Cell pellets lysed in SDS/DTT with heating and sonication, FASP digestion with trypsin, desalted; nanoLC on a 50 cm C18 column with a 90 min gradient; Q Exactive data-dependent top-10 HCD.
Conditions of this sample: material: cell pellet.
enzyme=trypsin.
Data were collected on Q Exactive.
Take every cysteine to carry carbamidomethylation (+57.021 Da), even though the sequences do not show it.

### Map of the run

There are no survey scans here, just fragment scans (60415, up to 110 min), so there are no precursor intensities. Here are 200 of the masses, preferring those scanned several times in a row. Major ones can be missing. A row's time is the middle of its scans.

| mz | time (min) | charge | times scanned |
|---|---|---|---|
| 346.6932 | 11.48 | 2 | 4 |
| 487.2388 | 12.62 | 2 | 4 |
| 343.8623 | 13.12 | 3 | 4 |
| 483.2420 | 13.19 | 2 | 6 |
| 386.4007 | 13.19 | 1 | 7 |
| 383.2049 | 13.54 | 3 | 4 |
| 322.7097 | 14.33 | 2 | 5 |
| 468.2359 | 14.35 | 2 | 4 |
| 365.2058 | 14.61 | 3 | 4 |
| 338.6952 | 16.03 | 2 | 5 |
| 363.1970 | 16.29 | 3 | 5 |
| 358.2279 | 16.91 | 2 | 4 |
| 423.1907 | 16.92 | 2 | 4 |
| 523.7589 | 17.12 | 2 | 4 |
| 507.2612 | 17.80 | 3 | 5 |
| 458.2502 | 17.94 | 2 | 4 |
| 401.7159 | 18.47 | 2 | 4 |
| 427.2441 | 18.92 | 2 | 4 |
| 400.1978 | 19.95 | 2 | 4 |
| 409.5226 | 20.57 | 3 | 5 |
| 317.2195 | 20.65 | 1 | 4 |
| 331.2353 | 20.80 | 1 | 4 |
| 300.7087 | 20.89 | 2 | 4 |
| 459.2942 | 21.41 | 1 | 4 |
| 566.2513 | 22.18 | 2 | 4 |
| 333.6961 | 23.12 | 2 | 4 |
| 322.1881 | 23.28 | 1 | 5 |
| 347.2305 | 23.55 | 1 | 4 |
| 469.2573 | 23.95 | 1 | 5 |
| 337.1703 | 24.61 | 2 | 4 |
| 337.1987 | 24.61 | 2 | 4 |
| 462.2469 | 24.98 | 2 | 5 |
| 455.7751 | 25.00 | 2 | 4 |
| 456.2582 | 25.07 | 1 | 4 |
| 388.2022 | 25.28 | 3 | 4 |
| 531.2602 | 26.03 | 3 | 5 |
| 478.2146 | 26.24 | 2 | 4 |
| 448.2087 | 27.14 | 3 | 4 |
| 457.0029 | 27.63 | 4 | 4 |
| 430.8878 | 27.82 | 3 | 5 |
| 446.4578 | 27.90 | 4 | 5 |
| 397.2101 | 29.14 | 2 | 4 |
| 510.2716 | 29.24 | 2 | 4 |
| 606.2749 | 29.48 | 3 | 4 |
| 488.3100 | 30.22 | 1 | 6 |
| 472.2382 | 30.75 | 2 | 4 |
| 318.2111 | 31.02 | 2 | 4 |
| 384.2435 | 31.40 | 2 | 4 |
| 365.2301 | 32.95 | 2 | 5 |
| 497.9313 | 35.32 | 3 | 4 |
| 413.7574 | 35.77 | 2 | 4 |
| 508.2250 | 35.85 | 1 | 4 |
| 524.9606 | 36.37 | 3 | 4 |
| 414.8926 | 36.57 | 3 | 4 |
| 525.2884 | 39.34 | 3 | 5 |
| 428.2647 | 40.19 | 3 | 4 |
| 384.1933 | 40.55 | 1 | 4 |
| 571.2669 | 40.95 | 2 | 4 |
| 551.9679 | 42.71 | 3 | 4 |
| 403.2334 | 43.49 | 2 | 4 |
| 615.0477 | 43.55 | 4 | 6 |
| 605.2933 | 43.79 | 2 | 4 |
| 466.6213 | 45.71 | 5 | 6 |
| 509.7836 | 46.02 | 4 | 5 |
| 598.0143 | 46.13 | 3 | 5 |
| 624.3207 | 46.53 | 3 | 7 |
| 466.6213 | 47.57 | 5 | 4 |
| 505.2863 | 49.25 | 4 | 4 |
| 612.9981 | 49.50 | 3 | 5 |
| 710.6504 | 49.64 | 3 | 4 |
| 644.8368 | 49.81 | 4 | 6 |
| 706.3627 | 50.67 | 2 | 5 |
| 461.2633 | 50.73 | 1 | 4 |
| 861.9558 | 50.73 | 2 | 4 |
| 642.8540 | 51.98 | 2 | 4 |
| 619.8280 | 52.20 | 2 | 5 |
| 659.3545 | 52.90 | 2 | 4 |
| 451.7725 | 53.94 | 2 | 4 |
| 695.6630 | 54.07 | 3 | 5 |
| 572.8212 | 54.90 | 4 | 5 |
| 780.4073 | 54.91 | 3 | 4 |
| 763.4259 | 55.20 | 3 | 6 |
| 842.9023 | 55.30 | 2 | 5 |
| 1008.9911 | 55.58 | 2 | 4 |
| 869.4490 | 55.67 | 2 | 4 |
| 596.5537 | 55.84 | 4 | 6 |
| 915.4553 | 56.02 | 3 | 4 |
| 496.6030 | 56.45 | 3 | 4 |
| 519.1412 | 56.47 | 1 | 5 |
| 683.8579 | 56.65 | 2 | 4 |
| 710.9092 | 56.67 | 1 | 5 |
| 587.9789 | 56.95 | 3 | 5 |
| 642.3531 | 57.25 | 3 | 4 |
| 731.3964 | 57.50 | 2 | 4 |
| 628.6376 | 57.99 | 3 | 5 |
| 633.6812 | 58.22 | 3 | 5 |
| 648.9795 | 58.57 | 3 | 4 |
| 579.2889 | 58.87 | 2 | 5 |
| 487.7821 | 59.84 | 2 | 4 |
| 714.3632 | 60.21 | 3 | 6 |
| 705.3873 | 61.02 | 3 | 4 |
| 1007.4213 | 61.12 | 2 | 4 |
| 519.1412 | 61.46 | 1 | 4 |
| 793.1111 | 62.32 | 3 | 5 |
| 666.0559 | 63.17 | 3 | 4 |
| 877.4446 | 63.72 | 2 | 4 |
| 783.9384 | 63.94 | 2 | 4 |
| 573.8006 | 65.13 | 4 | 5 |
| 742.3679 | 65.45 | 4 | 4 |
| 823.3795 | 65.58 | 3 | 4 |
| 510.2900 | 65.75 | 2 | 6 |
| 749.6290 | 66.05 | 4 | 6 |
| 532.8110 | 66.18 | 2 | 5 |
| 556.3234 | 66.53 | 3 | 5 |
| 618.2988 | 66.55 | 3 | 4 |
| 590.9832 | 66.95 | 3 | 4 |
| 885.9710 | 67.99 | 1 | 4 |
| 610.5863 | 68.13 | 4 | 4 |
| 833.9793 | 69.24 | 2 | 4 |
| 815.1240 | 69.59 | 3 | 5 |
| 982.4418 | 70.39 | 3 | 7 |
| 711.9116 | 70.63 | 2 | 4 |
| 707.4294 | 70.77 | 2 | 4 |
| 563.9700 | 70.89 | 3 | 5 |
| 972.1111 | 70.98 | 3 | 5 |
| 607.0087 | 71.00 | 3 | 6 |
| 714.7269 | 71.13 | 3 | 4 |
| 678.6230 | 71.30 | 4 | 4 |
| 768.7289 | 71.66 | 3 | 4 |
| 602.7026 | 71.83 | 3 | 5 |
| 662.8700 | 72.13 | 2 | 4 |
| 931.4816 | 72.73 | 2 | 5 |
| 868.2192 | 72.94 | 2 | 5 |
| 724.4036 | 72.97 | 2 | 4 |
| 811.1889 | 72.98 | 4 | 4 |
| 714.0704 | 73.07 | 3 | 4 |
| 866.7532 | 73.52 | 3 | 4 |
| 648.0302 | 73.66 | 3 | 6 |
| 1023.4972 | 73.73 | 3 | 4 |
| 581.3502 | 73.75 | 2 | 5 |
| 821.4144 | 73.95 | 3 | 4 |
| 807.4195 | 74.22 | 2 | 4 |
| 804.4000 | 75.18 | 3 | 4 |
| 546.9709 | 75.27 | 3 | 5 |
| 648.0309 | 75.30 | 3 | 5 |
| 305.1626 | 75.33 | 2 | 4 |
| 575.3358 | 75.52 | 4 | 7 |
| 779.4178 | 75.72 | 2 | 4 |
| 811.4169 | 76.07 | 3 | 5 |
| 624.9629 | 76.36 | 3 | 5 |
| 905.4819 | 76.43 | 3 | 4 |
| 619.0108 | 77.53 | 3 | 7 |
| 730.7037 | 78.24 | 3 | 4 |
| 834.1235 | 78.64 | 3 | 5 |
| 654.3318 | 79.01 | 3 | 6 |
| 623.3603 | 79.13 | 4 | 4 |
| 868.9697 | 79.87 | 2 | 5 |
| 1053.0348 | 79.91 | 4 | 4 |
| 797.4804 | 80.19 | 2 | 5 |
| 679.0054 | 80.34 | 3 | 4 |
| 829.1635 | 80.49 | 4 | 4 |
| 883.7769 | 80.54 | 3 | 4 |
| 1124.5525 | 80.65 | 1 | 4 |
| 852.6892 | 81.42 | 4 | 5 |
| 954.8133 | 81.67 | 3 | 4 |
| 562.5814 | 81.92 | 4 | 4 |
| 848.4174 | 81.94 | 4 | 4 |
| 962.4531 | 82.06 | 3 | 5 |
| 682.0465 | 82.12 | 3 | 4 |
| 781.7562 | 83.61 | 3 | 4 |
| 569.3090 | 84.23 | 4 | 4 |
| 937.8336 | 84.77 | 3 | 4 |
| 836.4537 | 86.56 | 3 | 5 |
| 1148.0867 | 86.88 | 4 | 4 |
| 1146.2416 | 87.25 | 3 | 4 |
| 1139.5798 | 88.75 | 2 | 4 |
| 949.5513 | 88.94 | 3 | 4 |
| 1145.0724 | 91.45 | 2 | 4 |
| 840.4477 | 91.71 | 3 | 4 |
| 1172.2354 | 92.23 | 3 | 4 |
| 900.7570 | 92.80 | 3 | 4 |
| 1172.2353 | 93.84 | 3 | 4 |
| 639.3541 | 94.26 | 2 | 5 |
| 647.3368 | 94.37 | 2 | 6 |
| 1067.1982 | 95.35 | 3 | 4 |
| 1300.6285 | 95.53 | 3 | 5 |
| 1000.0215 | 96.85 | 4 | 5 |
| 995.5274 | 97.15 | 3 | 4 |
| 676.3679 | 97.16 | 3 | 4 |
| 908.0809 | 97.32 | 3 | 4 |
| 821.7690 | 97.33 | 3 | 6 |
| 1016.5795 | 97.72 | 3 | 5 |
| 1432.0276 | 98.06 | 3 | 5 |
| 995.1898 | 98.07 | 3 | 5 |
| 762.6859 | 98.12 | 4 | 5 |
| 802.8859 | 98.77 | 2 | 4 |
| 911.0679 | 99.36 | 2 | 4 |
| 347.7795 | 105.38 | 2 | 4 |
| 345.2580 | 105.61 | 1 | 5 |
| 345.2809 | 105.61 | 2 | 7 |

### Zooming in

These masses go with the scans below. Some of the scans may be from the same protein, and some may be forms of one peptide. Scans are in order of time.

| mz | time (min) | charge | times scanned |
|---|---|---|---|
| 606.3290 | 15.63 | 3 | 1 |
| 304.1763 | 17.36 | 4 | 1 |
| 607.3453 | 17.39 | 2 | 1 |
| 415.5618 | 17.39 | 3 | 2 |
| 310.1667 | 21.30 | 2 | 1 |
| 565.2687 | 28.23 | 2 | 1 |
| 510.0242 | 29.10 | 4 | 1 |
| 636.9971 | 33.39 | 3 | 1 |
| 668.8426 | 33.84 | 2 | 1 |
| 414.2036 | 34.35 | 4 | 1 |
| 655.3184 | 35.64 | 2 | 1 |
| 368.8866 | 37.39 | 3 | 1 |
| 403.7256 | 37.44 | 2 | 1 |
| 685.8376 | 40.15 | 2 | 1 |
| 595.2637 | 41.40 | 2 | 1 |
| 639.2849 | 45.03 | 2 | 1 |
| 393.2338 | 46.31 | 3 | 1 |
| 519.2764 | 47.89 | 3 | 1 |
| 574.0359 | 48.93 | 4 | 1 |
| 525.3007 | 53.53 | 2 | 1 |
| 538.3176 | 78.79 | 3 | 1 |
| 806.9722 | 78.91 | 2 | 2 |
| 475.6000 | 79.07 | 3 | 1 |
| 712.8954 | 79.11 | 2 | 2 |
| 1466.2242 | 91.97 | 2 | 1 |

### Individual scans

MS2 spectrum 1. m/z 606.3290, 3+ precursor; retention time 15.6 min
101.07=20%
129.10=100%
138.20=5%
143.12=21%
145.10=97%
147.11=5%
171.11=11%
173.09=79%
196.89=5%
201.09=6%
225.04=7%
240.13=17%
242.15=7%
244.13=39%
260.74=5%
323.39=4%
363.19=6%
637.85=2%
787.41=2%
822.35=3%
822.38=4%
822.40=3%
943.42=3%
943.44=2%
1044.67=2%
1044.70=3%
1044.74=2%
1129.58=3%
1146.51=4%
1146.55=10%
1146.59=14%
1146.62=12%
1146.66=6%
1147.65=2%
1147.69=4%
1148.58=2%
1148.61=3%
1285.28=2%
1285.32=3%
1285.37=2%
Matches:
1) TAAVAEKPVKDTDKTDK - 0.90
From: Protein RecA (recA, A0A0B7H0C5, Treponema phagedenis)
Peak identities:
  129.10 y1-H2O
  143.12 int AV-CO
  145.10 a2
  147.11 y1
  171.11 int AV
  173.09 b2
  201.09 int AE
  242.15 int AAV
  244.13 b3
  363.19 y3
  637.85 y11²⁺
  787.41 y14²⁺
  822.38 y7
  1129.58 y10-NH3
  1146.59 y10

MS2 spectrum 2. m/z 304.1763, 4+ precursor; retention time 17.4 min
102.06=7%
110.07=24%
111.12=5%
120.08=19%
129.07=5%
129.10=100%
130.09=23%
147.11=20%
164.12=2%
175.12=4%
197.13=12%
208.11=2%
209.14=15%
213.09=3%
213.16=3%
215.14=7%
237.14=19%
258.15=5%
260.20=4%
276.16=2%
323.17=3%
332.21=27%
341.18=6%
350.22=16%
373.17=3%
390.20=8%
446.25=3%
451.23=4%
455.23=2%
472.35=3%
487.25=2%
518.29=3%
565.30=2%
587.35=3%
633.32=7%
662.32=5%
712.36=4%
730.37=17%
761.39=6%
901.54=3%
Matches:
1) IEIKPDKNEK - 0.99
From: DUF2715 domain-containing protein (FUT82_09755, A0A0B7GY70, Treponema phagedenis)
Peak identities:
  102.06 Imm-E
  129.10 y1-H2O
  130.09 y1-NH3
  147.11 y1
  215.14 a2
  258.15 y2-H2O
  276.16 y2
  341.18 int KPD
  373.17 y3-NH3
  390.20 y3
  455.23 int PDKN
  518.29 y4
  633.32 y5
  712.36 y6-H2O
  730.37 y6

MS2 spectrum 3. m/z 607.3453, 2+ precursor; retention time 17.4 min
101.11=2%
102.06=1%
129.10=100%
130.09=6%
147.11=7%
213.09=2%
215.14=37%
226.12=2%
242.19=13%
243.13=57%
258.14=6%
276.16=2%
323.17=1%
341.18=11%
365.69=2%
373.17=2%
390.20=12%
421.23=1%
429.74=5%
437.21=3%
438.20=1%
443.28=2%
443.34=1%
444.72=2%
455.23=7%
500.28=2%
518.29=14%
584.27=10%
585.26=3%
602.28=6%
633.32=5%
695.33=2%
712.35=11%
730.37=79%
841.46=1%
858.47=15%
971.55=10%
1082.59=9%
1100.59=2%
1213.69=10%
The same neutral mass as scan 2, in a different charge state and at about the same time. Shared peaks include that scan's y1, y2, y3, y4, y5 and y6.
Matches:
1) IEIKPDKNEK - 0.99
From: DUF2715 domain-containing protein (FUT82_09755, A0A0B7GY70, Treponema phagedenis)
Peak identities:
  101.11 Imm-K
  102.06 Imm-E
  129.10 y1-H2O
  130.09 y1-NH3
  147.11 y1
  213.09 int PD
  215.14 a2
  242.19 int IK
  243.13 b2
  258.14 y2-H2O
  276.16 y2
  341.18 int KPD
  365.69 y6²⁺
  373.17 y3-NH3
  390.20 y3
  421.23 y7-NH3²⁺
  429.74 y7²⁺
  455.23 int PDKN
  500.28 y4-H2O
  518.29 y4
  584.27 int PDKNE
  633.32 y5
  730.37 y6
  858.47 y7
  971.55 y8
  1082.59 y9-H2O
  1100.59 y9
  1213.69 precursor

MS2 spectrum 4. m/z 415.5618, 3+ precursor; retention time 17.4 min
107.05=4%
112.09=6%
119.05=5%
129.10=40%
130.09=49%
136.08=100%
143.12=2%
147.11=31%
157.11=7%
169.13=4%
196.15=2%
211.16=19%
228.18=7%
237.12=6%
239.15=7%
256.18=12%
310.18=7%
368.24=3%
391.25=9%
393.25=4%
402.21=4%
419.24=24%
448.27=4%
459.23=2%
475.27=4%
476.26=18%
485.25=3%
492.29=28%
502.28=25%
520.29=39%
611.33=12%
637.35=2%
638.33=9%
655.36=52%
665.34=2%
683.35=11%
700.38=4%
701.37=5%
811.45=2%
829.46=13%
Matches: unassigned

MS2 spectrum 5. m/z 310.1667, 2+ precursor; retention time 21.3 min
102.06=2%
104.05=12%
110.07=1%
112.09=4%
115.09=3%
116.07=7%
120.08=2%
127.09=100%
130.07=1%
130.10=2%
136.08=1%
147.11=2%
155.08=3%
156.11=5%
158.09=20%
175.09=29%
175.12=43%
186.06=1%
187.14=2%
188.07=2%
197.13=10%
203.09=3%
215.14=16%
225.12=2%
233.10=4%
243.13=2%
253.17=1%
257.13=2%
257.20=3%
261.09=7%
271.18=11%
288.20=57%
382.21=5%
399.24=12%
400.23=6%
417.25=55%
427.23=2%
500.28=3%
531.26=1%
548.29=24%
Matches: not identified

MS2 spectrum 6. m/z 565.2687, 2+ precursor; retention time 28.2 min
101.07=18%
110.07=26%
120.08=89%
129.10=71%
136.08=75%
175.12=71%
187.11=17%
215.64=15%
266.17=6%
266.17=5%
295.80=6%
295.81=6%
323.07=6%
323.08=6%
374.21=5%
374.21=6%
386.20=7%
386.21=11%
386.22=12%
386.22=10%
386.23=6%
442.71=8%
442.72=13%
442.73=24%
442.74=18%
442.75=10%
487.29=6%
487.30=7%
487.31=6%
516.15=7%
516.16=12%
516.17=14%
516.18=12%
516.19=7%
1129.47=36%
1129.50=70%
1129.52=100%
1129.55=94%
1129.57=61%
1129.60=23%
Matches: unassigned

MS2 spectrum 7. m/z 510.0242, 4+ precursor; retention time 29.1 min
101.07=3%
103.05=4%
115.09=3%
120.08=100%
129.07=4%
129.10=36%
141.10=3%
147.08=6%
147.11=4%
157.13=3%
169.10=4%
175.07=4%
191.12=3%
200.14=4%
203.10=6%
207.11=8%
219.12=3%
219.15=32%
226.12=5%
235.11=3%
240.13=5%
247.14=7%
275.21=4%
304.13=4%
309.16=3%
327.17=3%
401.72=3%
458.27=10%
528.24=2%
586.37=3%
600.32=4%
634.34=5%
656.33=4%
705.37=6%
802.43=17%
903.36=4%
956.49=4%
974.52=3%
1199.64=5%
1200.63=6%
Matches:
1) FVSSFAAKPQTAPATEEKK - 0.90
From: Protein RecA (recA, A0A0B7H0C5, Treponema phagedenis)
Peak identities:
  101.07 Imm-Q
  120.08 Imm-F
  129.10 y1-H2O
  141.10 int AP-CO
  147.08 int SS-CO
  147.11 y1
  169.10 int AP
  175.07 int SS
  200.14 int AK
  207.11 int SF-CO
  219.15 a2
  226.12 int PQ
  235.11 int SF
  240.13 int APA
  247.14 b2
  275.21 y2
  309.16 y5-NH3²⁺
  327.17 int PQT
  401.72 y7²⁺
  600.32 y11²⁺
  634.34 y5
  656.33 int PATEEK
  705.37 y6
  802.43 y7
  974.52 y9
  1199.64 y11
  1200.63 y11 isotope

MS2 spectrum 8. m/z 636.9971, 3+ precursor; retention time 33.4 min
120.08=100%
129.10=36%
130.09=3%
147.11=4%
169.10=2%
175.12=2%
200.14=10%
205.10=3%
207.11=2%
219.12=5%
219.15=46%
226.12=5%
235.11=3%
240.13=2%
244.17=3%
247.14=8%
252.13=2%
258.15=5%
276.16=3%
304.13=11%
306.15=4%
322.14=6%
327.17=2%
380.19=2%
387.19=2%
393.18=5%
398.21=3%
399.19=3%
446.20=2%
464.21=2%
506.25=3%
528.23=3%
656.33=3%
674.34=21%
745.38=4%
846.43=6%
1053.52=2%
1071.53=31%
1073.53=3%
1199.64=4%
Compared with scan 7, this peptide measures about 128.10 Da lighter. The peaks in common include scan 7's b2 and y1. Shifted by that mass: scan 7's y5 to 506.25 (y4 here), y7 to 674.34 (y6 here), y9 to 846.43 (y8 here), y11 to 1071.53 (y10 here).
Matches:
1) FVSSFAAKPQTAPATEEK - 0.99
From: Protein RecA (recA, A0A0B7H0C5, Treponema phagedenis)
Peak identities:
  120.08 Imm-F
  129.10 y1-H2O
  130.09 y1-NH3
  147.11 y1
  169.10 int AP
  200.14 int AK
  207.11 int SF-CO
  219.15 a2
  226.12 int PQ
  235.11 int SF
  240.13 int APA
  247.14 b2
  258.15 y2-H2O
  276.16 y2
  304.13 int SSF-H2O
  306.15 int SFA
  322.14 int SSF
  327.17 int PQT
  387.19 y3-H2O
  393.18 int SSFA
  398.21 int PQTA
  399.19 int PATE
  506.25 y4
  528.23 int PATEE
  656.33 y6-H2O
  674.34 y6
  745.38 y7
  846.43 y8
  1053.52 y10-H2O
  1071.53 y10
  1199.64 y11

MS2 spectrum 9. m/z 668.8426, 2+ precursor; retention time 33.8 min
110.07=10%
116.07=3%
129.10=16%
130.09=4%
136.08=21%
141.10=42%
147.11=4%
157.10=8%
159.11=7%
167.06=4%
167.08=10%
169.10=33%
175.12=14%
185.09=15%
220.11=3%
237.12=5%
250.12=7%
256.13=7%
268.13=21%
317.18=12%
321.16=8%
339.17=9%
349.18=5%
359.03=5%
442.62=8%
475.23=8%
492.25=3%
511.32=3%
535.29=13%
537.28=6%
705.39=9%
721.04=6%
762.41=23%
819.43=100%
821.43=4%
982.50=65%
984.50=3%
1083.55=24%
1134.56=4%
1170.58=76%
Matches: no reliable match
Several fragments fit a peptide of similar m/z: APSTYGGGLSVSSR/2 at m/z 669.84, with b2 169.10, y1 175.12, b3 256.13, y3 349.18, y5 535.29, y7 705.39, y8 762.41, y9 819.43, y10 982.50, y11 1083.55, y12 1170.58

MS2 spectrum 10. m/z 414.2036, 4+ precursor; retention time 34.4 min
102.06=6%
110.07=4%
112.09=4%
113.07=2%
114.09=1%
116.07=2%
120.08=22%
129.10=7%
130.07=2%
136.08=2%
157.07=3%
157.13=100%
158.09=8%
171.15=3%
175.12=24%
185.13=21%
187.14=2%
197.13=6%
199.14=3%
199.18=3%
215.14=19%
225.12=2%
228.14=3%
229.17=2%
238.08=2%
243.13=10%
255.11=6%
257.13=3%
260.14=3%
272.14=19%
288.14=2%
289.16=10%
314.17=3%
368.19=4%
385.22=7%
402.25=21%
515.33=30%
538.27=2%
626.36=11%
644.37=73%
Matches:
1) TWESAFEEENKKR - 0.60
From: DUF2715 domain-containing protein (FUT82_09755, A0A0B7GY70, Treponema phagedenis), if the peptide is right
Peak identities:
  102.06 Imm-E
  112.09 Imm-R-NH3
  120.08 Imm-F
  158.09 y1-NH3
  175.12 y1
  260.14 a2
  288.14 b2

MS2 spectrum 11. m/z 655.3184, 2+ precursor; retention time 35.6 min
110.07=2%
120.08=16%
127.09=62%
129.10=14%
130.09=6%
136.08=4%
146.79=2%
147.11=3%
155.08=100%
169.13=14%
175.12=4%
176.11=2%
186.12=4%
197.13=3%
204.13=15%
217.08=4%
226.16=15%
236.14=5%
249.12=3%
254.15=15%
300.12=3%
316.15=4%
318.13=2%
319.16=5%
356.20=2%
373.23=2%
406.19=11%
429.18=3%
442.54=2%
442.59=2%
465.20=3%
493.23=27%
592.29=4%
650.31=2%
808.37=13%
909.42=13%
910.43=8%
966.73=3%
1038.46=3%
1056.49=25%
Matches:
1) GPVFTSEVSSDGK - 0.99
From: PHP domain-containing protein (FUT82_03345, A0AAE6M846, Treponema phagedenis)
Peak identities:
  120.08 Imm-F
  127.09 a2
  129.10 y1-H2O
  130.09 y1-NH3
  147.11 y1
  155.08 b2
  169.13 int PV-CO
  186.12 y2-H2O
  197.13 int PV
  204.13 y2
  217.08 int SE
  226.16 a3
  236.14 b3-H2O
  249.12 int FT
  254.15 b3
  300.12 int TSE-H2O
  316.15 int SEV
  318.13 int TSE
  319.16 y3
  406.19 y4
  493.23 y5
  592.29 y6
  808.37 y8
  909.42 y9
  1056.49 y10

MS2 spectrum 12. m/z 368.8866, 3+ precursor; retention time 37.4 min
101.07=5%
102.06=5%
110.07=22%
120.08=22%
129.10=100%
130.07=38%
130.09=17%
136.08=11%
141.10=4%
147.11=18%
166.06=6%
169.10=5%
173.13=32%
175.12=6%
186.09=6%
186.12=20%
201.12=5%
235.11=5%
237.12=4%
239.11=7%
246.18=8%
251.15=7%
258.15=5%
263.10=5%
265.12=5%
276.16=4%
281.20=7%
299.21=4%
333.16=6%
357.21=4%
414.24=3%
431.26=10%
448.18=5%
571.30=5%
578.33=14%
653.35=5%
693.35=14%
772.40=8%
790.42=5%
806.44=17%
Matches:
1) IGKLDFGQVK - 0.99
From: DUF2715 domain-containing protein (FUT82_09755, A0A0B7GY70, Treponema phagedenis)
Peak identities:
  101.07 Imm-Q
  120.08 Imm-F
  129.10 y1-H2O
  130.09 y1-NH3
  141.10 b3-H2O²⁺
  147.11 y1
  246.18 y2
  281.20 b3-H2O
  299.21 b3
  333.16 int FGQ
  357.21 y3-NH3
  414.24 y4-NH3
  431.26 y4
  448.18 int DFGQ
  578.33 y5
  693.35 y6
  806.44 y7

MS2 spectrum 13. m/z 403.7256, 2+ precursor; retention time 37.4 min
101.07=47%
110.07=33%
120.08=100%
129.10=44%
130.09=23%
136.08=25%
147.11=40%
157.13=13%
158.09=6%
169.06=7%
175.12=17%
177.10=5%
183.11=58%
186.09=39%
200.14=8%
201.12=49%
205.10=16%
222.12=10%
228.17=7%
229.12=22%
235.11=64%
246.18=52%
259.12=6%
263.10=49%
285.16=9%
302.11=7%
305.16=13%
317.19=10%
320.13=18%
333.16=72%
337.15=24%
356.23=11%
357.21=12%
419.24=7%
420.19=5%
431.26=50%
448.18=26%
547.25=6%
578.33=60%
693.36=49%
Relative to scan 12, the neutral mass is about 298.20 Da lighter. Recurring here: that scan's y1, y2, y4, y5 and y6.
Matches:
1) LDFGQVK - 0.99
From: DUF2715 domain-containing protein (FUT82_09755, A0A0B7GY70, Treponema phagedenis)
Peak identities:
  101.07 Imm-Q
  120.08 Imm-F
  129.10 y1-H2O
  130.09 y1-NH3
  147.11 y1
  158.09 int GQ-CO
  177.10 int FG-CO
  186.09 int GQ
  201.12 a2
  205.10 int FG
  228.17 y2-H2O
  229.12 b2
  235.11 int DF-CO
  246.18 y2
  263.10 int DF
  285.16 int GQV
  320.13 int DFG
  333.16 int FGQ
  356.23 y3-H2O
  357.21 y3-NH3
  431.26 y4
  448.18 int DFGQ
  578.33 y5
  693.36 y6

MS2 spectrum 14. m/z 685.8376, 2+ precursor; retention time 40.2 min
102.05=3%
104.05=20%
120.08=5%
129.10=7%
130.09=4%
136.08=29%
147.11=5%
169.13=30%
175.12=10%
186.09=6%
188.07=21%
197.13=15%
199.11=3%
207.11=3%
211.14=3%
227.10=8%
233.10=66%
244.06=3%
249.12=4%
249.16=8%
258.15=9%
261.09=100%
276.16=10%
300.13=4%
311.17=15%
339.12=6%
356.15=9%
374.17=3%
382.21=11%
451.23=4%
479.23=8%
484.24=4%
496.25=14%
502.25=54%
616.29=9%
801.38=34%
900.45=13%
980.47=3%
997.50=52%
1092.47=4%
Matches:
1) MEIPVNANPEEK - 0.99
From: Protein RecA (recA, A0A0B7H0C5, Treponema phagedenis)
Peak identities:
  102.05 Imm-E
  104.05 Imm-M
  129.10 y1-H2O
  130.09 y1-NH3
  147.11 y1
  169.13 int PV-CO
  186.09 int NA
  197.13 int PV
  199.11 int PE-CO
  211.14 int IP
  227.10 int PE
  233.10 a2
  258.15 y2-H2O
  261.09 b2
  276.16 y2
  300.13 int NAN
  311.17 int PVN
  356.15 int PEE
  374.17 b3
  382.21 int PVNA
  484.24 y4-H2O
  496.25 int PVNAN
  502.25 y4
  616.29 y5
  801.38 y7
  900.45 y8
  980.47 y9-NH3
  997.50 y9

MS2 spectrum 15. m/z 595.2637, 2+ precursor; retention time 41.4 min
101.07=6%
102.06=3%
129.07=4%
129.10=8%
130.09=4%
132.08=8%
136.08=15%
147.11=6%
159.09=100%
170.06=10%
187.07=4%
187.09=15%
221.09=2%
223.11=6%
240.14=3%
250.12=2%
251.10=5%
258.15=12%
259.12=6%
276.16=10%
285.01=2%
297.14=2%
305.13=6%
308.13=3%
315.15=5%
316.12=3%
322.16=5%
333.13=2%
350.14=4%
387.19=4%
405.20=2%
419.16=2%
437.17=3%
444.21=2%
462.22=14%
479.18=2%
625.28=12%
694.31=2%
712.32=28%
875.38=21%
Matches:
1) GAWYSYGEEK - 0.99
From: Protein RecA (recA, A0A0B7H0C5, Treponema phagedenis)
Peak identities:
  101.07 a2
  102.06 Imm-E
  129.07 b2
  129.10 y1-H2O
  130.09 y1-NH3
  136.08 Imm-Y
  147.11 y1
  159.09 Imm-W
  187.07 int GE
  221.09 int YG
  223.11 int YS-CO
  251.10 int YS
  258.15 y2-H2O
  276.16 y2
  297.14 b3-H2O
  308.13 int SYG
  315.15 b3
  316.12 int GEE
  350.14 int YGE
  387.19 y3-H2O
  405.20 y3
  437.17 int SYGE
  444.21 y4-H2O
  462.22 y4
  479.18 int YGEE
  625.28 y5
  694.31 y6-H2O
  712.32 y6
  875.38 y7

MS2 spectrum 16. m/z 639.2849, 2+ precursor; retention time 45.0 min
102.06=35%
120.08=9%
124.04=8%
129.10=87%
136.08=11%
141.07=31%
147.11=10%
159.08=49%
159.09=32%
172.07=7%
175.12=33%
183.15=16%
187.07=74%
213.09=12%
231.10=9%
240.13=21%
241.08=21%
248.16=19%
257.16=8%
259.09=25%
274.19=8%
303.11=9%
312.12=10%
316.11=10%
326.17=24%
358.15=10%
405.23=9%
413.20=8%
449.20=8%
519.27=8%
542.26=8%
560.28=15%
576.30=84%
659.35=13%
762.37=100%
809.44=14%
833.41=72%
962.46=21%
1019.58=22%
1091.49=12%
Matches:
1) GEEEAWGNMVR - 0.99
From: Protein RecA (recA, A0A0B7H0C5, Treponema phagedenis)
Peak identities:
  102.06 Imm-E
  159.08 a2
  159.09 Imm-W
  172.07 int GN
  175.12 y1
  187.07 b2
  231.10 int EE-CO
  241.08 int EE-H2O
  257.16 y2-NH3
  259.09 int EE
  274.19 y2
  303.11 int GNM
  316.11 b3
  358.15 int WGN
  405.23 y3
  519.27 y4
  576.30 y5
  762.37 y6
  833.41 y7
  962.46 y8
  1091.49 y9

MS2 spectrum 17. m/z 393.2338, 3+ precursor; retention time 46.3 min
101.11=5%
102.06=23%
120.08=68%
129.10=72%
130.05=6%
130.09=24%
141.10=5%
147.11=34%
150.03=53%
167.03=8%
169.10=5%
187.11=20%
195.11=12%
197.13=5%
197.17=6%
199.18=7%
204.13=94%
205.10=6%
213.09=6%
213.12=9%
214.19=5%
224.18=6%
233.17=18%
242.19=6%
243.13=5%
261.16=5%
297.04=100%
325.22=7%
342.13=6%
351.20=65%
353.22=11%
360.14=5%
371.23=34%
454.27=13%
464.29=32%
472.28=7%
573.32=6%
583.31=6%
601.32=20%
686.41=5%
Matches:
1) KLETEILFGK - 0.99
From: Protein RecA (recA, A0A0B7H0C5, Treponema phagedenis)
Peak identities:
  101.11 a1
  102.06 Imm-E
  120.08 Imm-F
  129.10 y1-H2O
  130.09 y1-NH3
  147.11 y1
  187.11 y2-NH3
  204.13 y2
  205.10 int FG
  214.19 a2
  224.18 b2-H2O
  233.17 int LF-CO
  242.19 b2
  243.13 int LE
  261.16 int LF
  342.13 int ETE-H2O
  351.20 y3
  353.22 b3-H2O
  360.14 int ETE
  371.23 b3
  454.27 b4-H2O
  464.29 y4
  472.28 b4
  573.32 a5
  583.31 b5-H2O
  601.32 b5

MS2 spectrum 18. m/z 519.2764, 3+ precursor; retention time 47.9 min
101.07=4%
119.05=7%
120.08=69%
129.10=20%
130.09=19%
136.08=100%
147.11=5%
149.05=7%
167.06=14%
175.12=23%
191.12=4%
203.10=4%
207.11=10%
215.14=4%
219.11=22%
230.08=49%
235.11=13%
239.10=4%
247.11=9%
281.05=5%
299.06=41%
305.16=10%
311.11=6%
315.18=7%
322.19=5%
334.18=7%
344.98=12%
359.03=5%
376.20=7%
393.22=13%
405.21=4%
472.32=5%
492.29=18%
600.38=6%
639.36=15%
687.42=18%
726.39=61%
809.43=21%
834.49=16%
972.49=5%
Matches:
1) VKVSDVFTNSFNAK - 0.55
From: DUF2715 domain-containing protein (FUT82_09755, A0A0B7GY70, Treponema phagedenis), if the peptide is right
Peak identities:
  120.08 Imm-F
  129.10 y1-H2O
  130.09 y1-NH3
  147.11 y1
Likely co-fragmented peptide: YM[Oxidation]SFVAFR/2 at m/z 518.75, with y1 175.12, b2 311.11, y2 322.19, y3 393.22, y4 492.29, y5 639.36, y6 726.39

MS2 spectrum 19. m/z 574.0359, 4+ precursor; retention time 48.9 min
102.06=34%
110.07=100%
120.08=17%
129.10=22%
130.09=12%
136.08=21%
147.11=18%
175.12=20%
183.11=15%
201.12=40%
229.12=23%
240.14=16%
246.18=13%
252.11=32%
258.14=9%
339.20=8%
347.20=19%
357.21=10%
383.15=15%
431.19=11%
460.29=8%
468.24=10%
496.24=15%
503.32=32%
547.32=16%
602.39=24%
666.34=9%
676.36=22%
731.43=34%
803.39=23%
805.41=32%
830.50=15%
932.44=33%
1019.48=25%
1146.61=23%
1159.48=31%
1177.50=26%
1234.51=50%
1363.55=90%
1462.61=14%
Matches: unassigned
Several fragments fit a peptide of similar m/z: HNMILGHESCGEVVEVGSLVK/4 at m/z 574.29, with y1 147.11, y2 246.18, b2 252.11, b3 383.15, b4 496.24, y5 503.32, y6 602.39, b6 666.34, y7 731.43, y8 830.50, b8 932.44, b9 1019.48

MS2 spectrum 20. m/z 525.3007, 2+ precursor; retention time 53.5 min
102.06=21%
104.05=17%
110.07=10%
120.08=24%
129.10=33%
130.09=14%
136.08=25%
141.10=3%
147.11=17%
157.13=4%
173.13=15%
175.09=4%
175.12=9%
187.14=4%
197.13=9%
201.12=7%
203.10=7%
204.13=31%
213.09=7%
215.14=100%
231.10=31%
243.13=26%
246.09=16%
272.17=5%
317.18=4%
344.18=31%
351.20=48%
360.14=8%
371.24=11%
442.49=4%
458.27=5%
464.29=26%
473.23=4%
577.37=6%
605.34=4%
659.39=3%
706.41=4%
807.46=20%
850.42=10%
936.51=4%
Compared with scan 17, this peptide measures about 128.09 Da lighter. Recurring here: that scan's y1, y2, y3 and y4. Moved by the same mass: scan 17's b3 to 243.13 (b2 here), b4 to 344.18 (b3 here), b5 to 473.23 (b4 here).
Matches:
1) LETEILFGK - 0.99
From: Protein RecA (recA, A0A0B7H0C5, Treponema phagedenis)
Peak identities:
  102.06 Imm-E
  120.08 Imm-F
  129.10 y1-H2O
  130.09 y1-NH3
  147.11 y1
  203.10 int ET-CO
  204.13 y2
  213.09 int ET-H2O
  215.14 a2
  231.10 int ET
  243.13 b2
  344.18 b3
  351.20 y3
  360.14 int ETE
  464.29 y4
  473.23 b4
  577.37 y5
  706.41 y6
  807.46 y7
  936.51 y8

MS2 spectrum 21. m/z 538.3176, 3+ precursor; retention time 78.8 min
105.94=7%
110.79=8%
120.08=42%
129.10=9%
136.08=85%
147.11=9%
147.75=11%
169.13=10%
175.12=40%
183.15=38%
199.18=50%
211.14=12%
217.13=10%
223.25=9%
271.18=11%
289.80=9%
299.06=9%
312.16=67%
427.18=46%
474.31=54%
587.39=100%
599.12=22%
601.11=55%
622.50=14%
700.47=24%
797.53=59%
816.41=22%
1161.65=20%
Matches:
1) LIDPVDYPILSVLR - 0.90
From: Uncharacterized protein (FUT82_09640, A0A0B7GSL1, Treponema phagedenis)
Peak identities:
  136.08 Imm-Y
  175.12 y1
  183.15 int PI-CO
  199.18 a2
  211.14 int PI
  271.18 y2-NH3
  312.16 int DPV
  427.18 int DPVD
  474.31 y4
  587.39 y5
  700.47 y6
  797.53 y7
  816.41 b7

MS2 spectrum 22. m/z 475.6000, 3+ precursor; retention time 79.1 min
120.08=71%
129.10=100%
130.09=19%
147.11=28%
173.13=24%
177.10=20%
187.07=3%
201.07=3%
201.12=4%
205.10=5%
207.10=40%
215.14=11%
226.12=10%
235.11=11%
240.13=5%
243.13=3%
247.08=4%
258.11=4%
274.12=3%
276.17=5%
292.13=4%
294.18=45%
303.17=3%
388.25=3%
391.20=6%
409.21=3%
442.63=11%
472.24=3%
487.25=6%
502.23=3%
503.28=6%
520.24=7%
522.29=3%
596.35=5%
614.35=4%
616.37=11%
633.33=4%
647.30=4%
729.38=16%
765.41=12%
Matches:
1) GFSIFGSILDAAVK - 0.90
From: Protein RecA (recA, A0A0B7H0C5, Treponema phagedenis)
Peak identities:
  120.08 Imm-F
  129.10 y1-H2O
  130.09 y1-NH3
  147.11 y1
  177.10 a2
  205.10 b2
  258.11 int DAA
  274.12 b3-H2O
  292.13 b3
  388.25 y4
  503.28 y5
  616.37 y6

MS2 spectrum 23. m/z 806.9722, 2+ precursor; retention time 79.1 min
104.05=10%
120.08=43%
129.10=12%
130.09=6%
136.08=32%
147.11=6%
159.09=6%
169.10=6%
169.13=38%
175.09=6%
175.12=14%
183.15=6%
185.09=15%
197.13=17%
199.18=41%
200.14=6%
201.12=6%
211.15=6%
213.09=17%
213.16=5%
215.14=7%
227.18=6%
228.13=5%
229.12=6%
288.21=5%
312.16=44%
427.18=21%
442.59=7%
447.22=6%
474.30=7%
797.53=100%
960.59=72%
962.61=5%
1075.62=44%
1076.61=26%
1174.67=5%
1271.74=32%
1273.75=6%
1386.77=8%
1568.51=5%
The same neutral mass as scan 21, in a different charge state and at about the same time. Recurring here: scan 21's y1, y4 and y7.
Matches:
1) LIDPVDYPILSVLR - 0.99
From: Uncharacterized protein (FUT82_09640, A0A0B7GSL1, Treponema phagedenis)
Peak identities:
  136.08 Imm-Y
  169.13 int PV-CO
  175.12 y1
  183.15 int PI-CO
  185.09 int DP-CO
  197.13 int PV
  199.18 a2
  201.12 int LS
  211.15 int PI
  213.09 int DP
  213.16 int VL
  227.18 b2
  229.12 int ID
  288.21 y2
  312.16 int DPV
  427.18 int DPVD
  474.30 y4
  797.53 y7
  960.59 y8
  1075.62 y9
  1174.67 y10
  1271.74 y11
  1386.77 y12

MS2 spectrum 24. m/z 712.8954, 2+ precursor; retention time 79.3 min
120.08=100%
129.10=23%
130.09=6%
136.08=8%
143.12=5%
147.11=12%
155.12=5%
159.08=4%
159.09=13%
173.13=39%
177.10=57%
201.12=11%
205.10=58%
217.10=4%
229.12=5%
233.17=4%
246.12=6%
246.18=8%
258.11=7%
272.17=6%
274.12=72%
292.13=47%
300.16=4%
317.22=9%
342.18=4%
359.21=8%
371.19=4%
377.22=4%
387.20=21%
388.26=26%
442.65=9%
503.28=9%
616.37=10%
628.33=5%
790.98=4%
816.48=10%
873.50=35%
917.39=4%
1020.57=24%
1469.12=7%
The same neutral mass as scan 22, at another charge and at about the same time. Recurring here: that scan's b2, b3, y1, y4, y5 and y6.
Matches:
1) GFSIFGSILDAAVK - 0.99
From: Protein RecA (recA, A0A0B7H0C5, Treponema phagedenis)
Peak identities:
  129.10 y1-H2O
  130.09 y1-NH3
  147.11 y1
  173.13 int SI-CO
  177.10 a2
  201.12 int SI
  205.10 b2
  229.12 int LD
  246.18 y2
  258.11 int DAA
  274.12 b3-H2O
  292.13 b3
  300.16 int LDA
  317.22 y3
  371.19 int LDAA
  387.20 b4-H2O
  388.26 y4
  503.28 y5
  616.37 y6
  816.48 y8
  873.50 y9
  1020.57 y10

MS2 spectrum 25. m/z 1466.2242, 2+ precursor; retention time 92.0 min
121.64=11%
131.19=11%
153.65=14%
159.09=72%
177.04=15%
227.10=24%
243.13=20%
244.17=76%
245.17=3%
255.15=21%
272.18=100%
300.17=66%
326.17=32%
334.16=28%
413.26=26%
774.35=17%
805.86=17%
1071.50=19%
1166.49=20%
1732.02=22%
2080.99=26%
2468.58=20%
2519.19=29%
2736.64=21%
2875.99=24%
Matches: unidentified

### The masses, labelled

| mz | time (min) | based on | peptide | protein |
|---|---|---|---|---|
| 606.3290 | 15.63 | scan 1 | TAAVAEKPVKDTDKTDK | recA |
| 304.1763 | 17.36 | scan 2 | IEIKPDKNEK | DUF2715 domain-containing protein (A0A0B7GY70) |
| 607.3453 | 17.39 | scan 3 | IEIKPDKNEK | DUF2715 domain-containing protein (A0A0B7GY70) |
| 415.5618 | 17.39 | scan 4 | not assigned | - |
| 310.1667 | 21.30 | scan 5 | not assigned | - |
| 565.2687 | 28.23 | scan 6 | not assigned | - |
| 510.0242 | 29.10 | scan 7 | FVSSFAAKPQTAPATEEKK | recA |
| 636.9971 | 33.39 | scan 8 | FVSSFAAKPQTAPATEEK | recA |
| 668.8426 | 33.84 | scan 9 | not assigned | - |
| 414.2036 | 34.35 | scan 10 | TWESAFEEENKKR (uncertain) | DUF2715 domain-containing protein (A0A0B7GY70), if the peptide is right |
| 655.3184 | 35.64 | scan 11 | GPVFTSEVSSDGK | PHP domain-containing protein (A0AAE6M846) |
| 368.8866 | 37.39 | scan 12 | IGKLDFGQVK | DUF2715 domain-containing protein (A0A0B7GY70) |
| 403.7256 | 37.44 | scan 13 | LDFGQVK | DUF2715 domain-containing protein (A0A0B7GY70) |
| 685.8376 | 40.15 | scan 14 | MEIPVNANPEEK | recA |
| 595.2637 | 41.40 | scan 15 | GAWYSYGEEK | recA |
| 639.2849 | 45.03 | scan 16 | GEEEAWGNMVR | recA |
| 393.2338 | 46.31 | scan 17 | KLETEILFGK | recA |
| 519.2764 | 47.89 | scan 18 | VKVSDVFTNSFNAK (uncertain) | DUF2715 domain-containing protein (A0A0B7GY70), if the peptide is right |
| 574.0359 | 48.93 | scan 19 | not assigned | - |
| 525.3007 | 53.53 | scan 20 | LETEILFGK | recA |
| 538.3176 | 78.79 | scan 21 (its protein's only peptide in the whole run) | LIDPVDYPILSVLR | Uncharacterized protein (A0A0B7GSL1) (rests on one peptide) |
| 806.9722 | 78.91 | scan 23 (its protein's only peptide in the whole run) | LIDPVDYPILSVLR | Uncharacterized protein (A0A0B7GSL1) (rests on one peptide) |
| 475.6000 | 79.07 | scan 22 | GFSIFGSILDAAVK | recA |
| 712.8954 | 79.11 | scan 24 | GFSIFGSILDAAVK | recA |
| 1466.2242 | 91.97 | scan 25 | not assigned | - |

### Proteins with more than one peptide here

- Scans 1, 7, 8, 14, 15, 16, 17, 20, 22 and 24: 9 peptides of Protein RecA (recA, A0A0B7H0C5, Treponema phagedenis). These scans cover residues 7-18, 247-257, 271-294, 302-311 and 347-382 of its 419 residues.
- Scans 2, 3, 12 and 13: 3 peptides of DUF2715 domain-containing protein (FUT82_09755, A0A0B7GY70, Treponema phagedenis). These scans cover residues 157-166 and 216-225 of its 246 residues. Scans 10 and 18 may belong here too.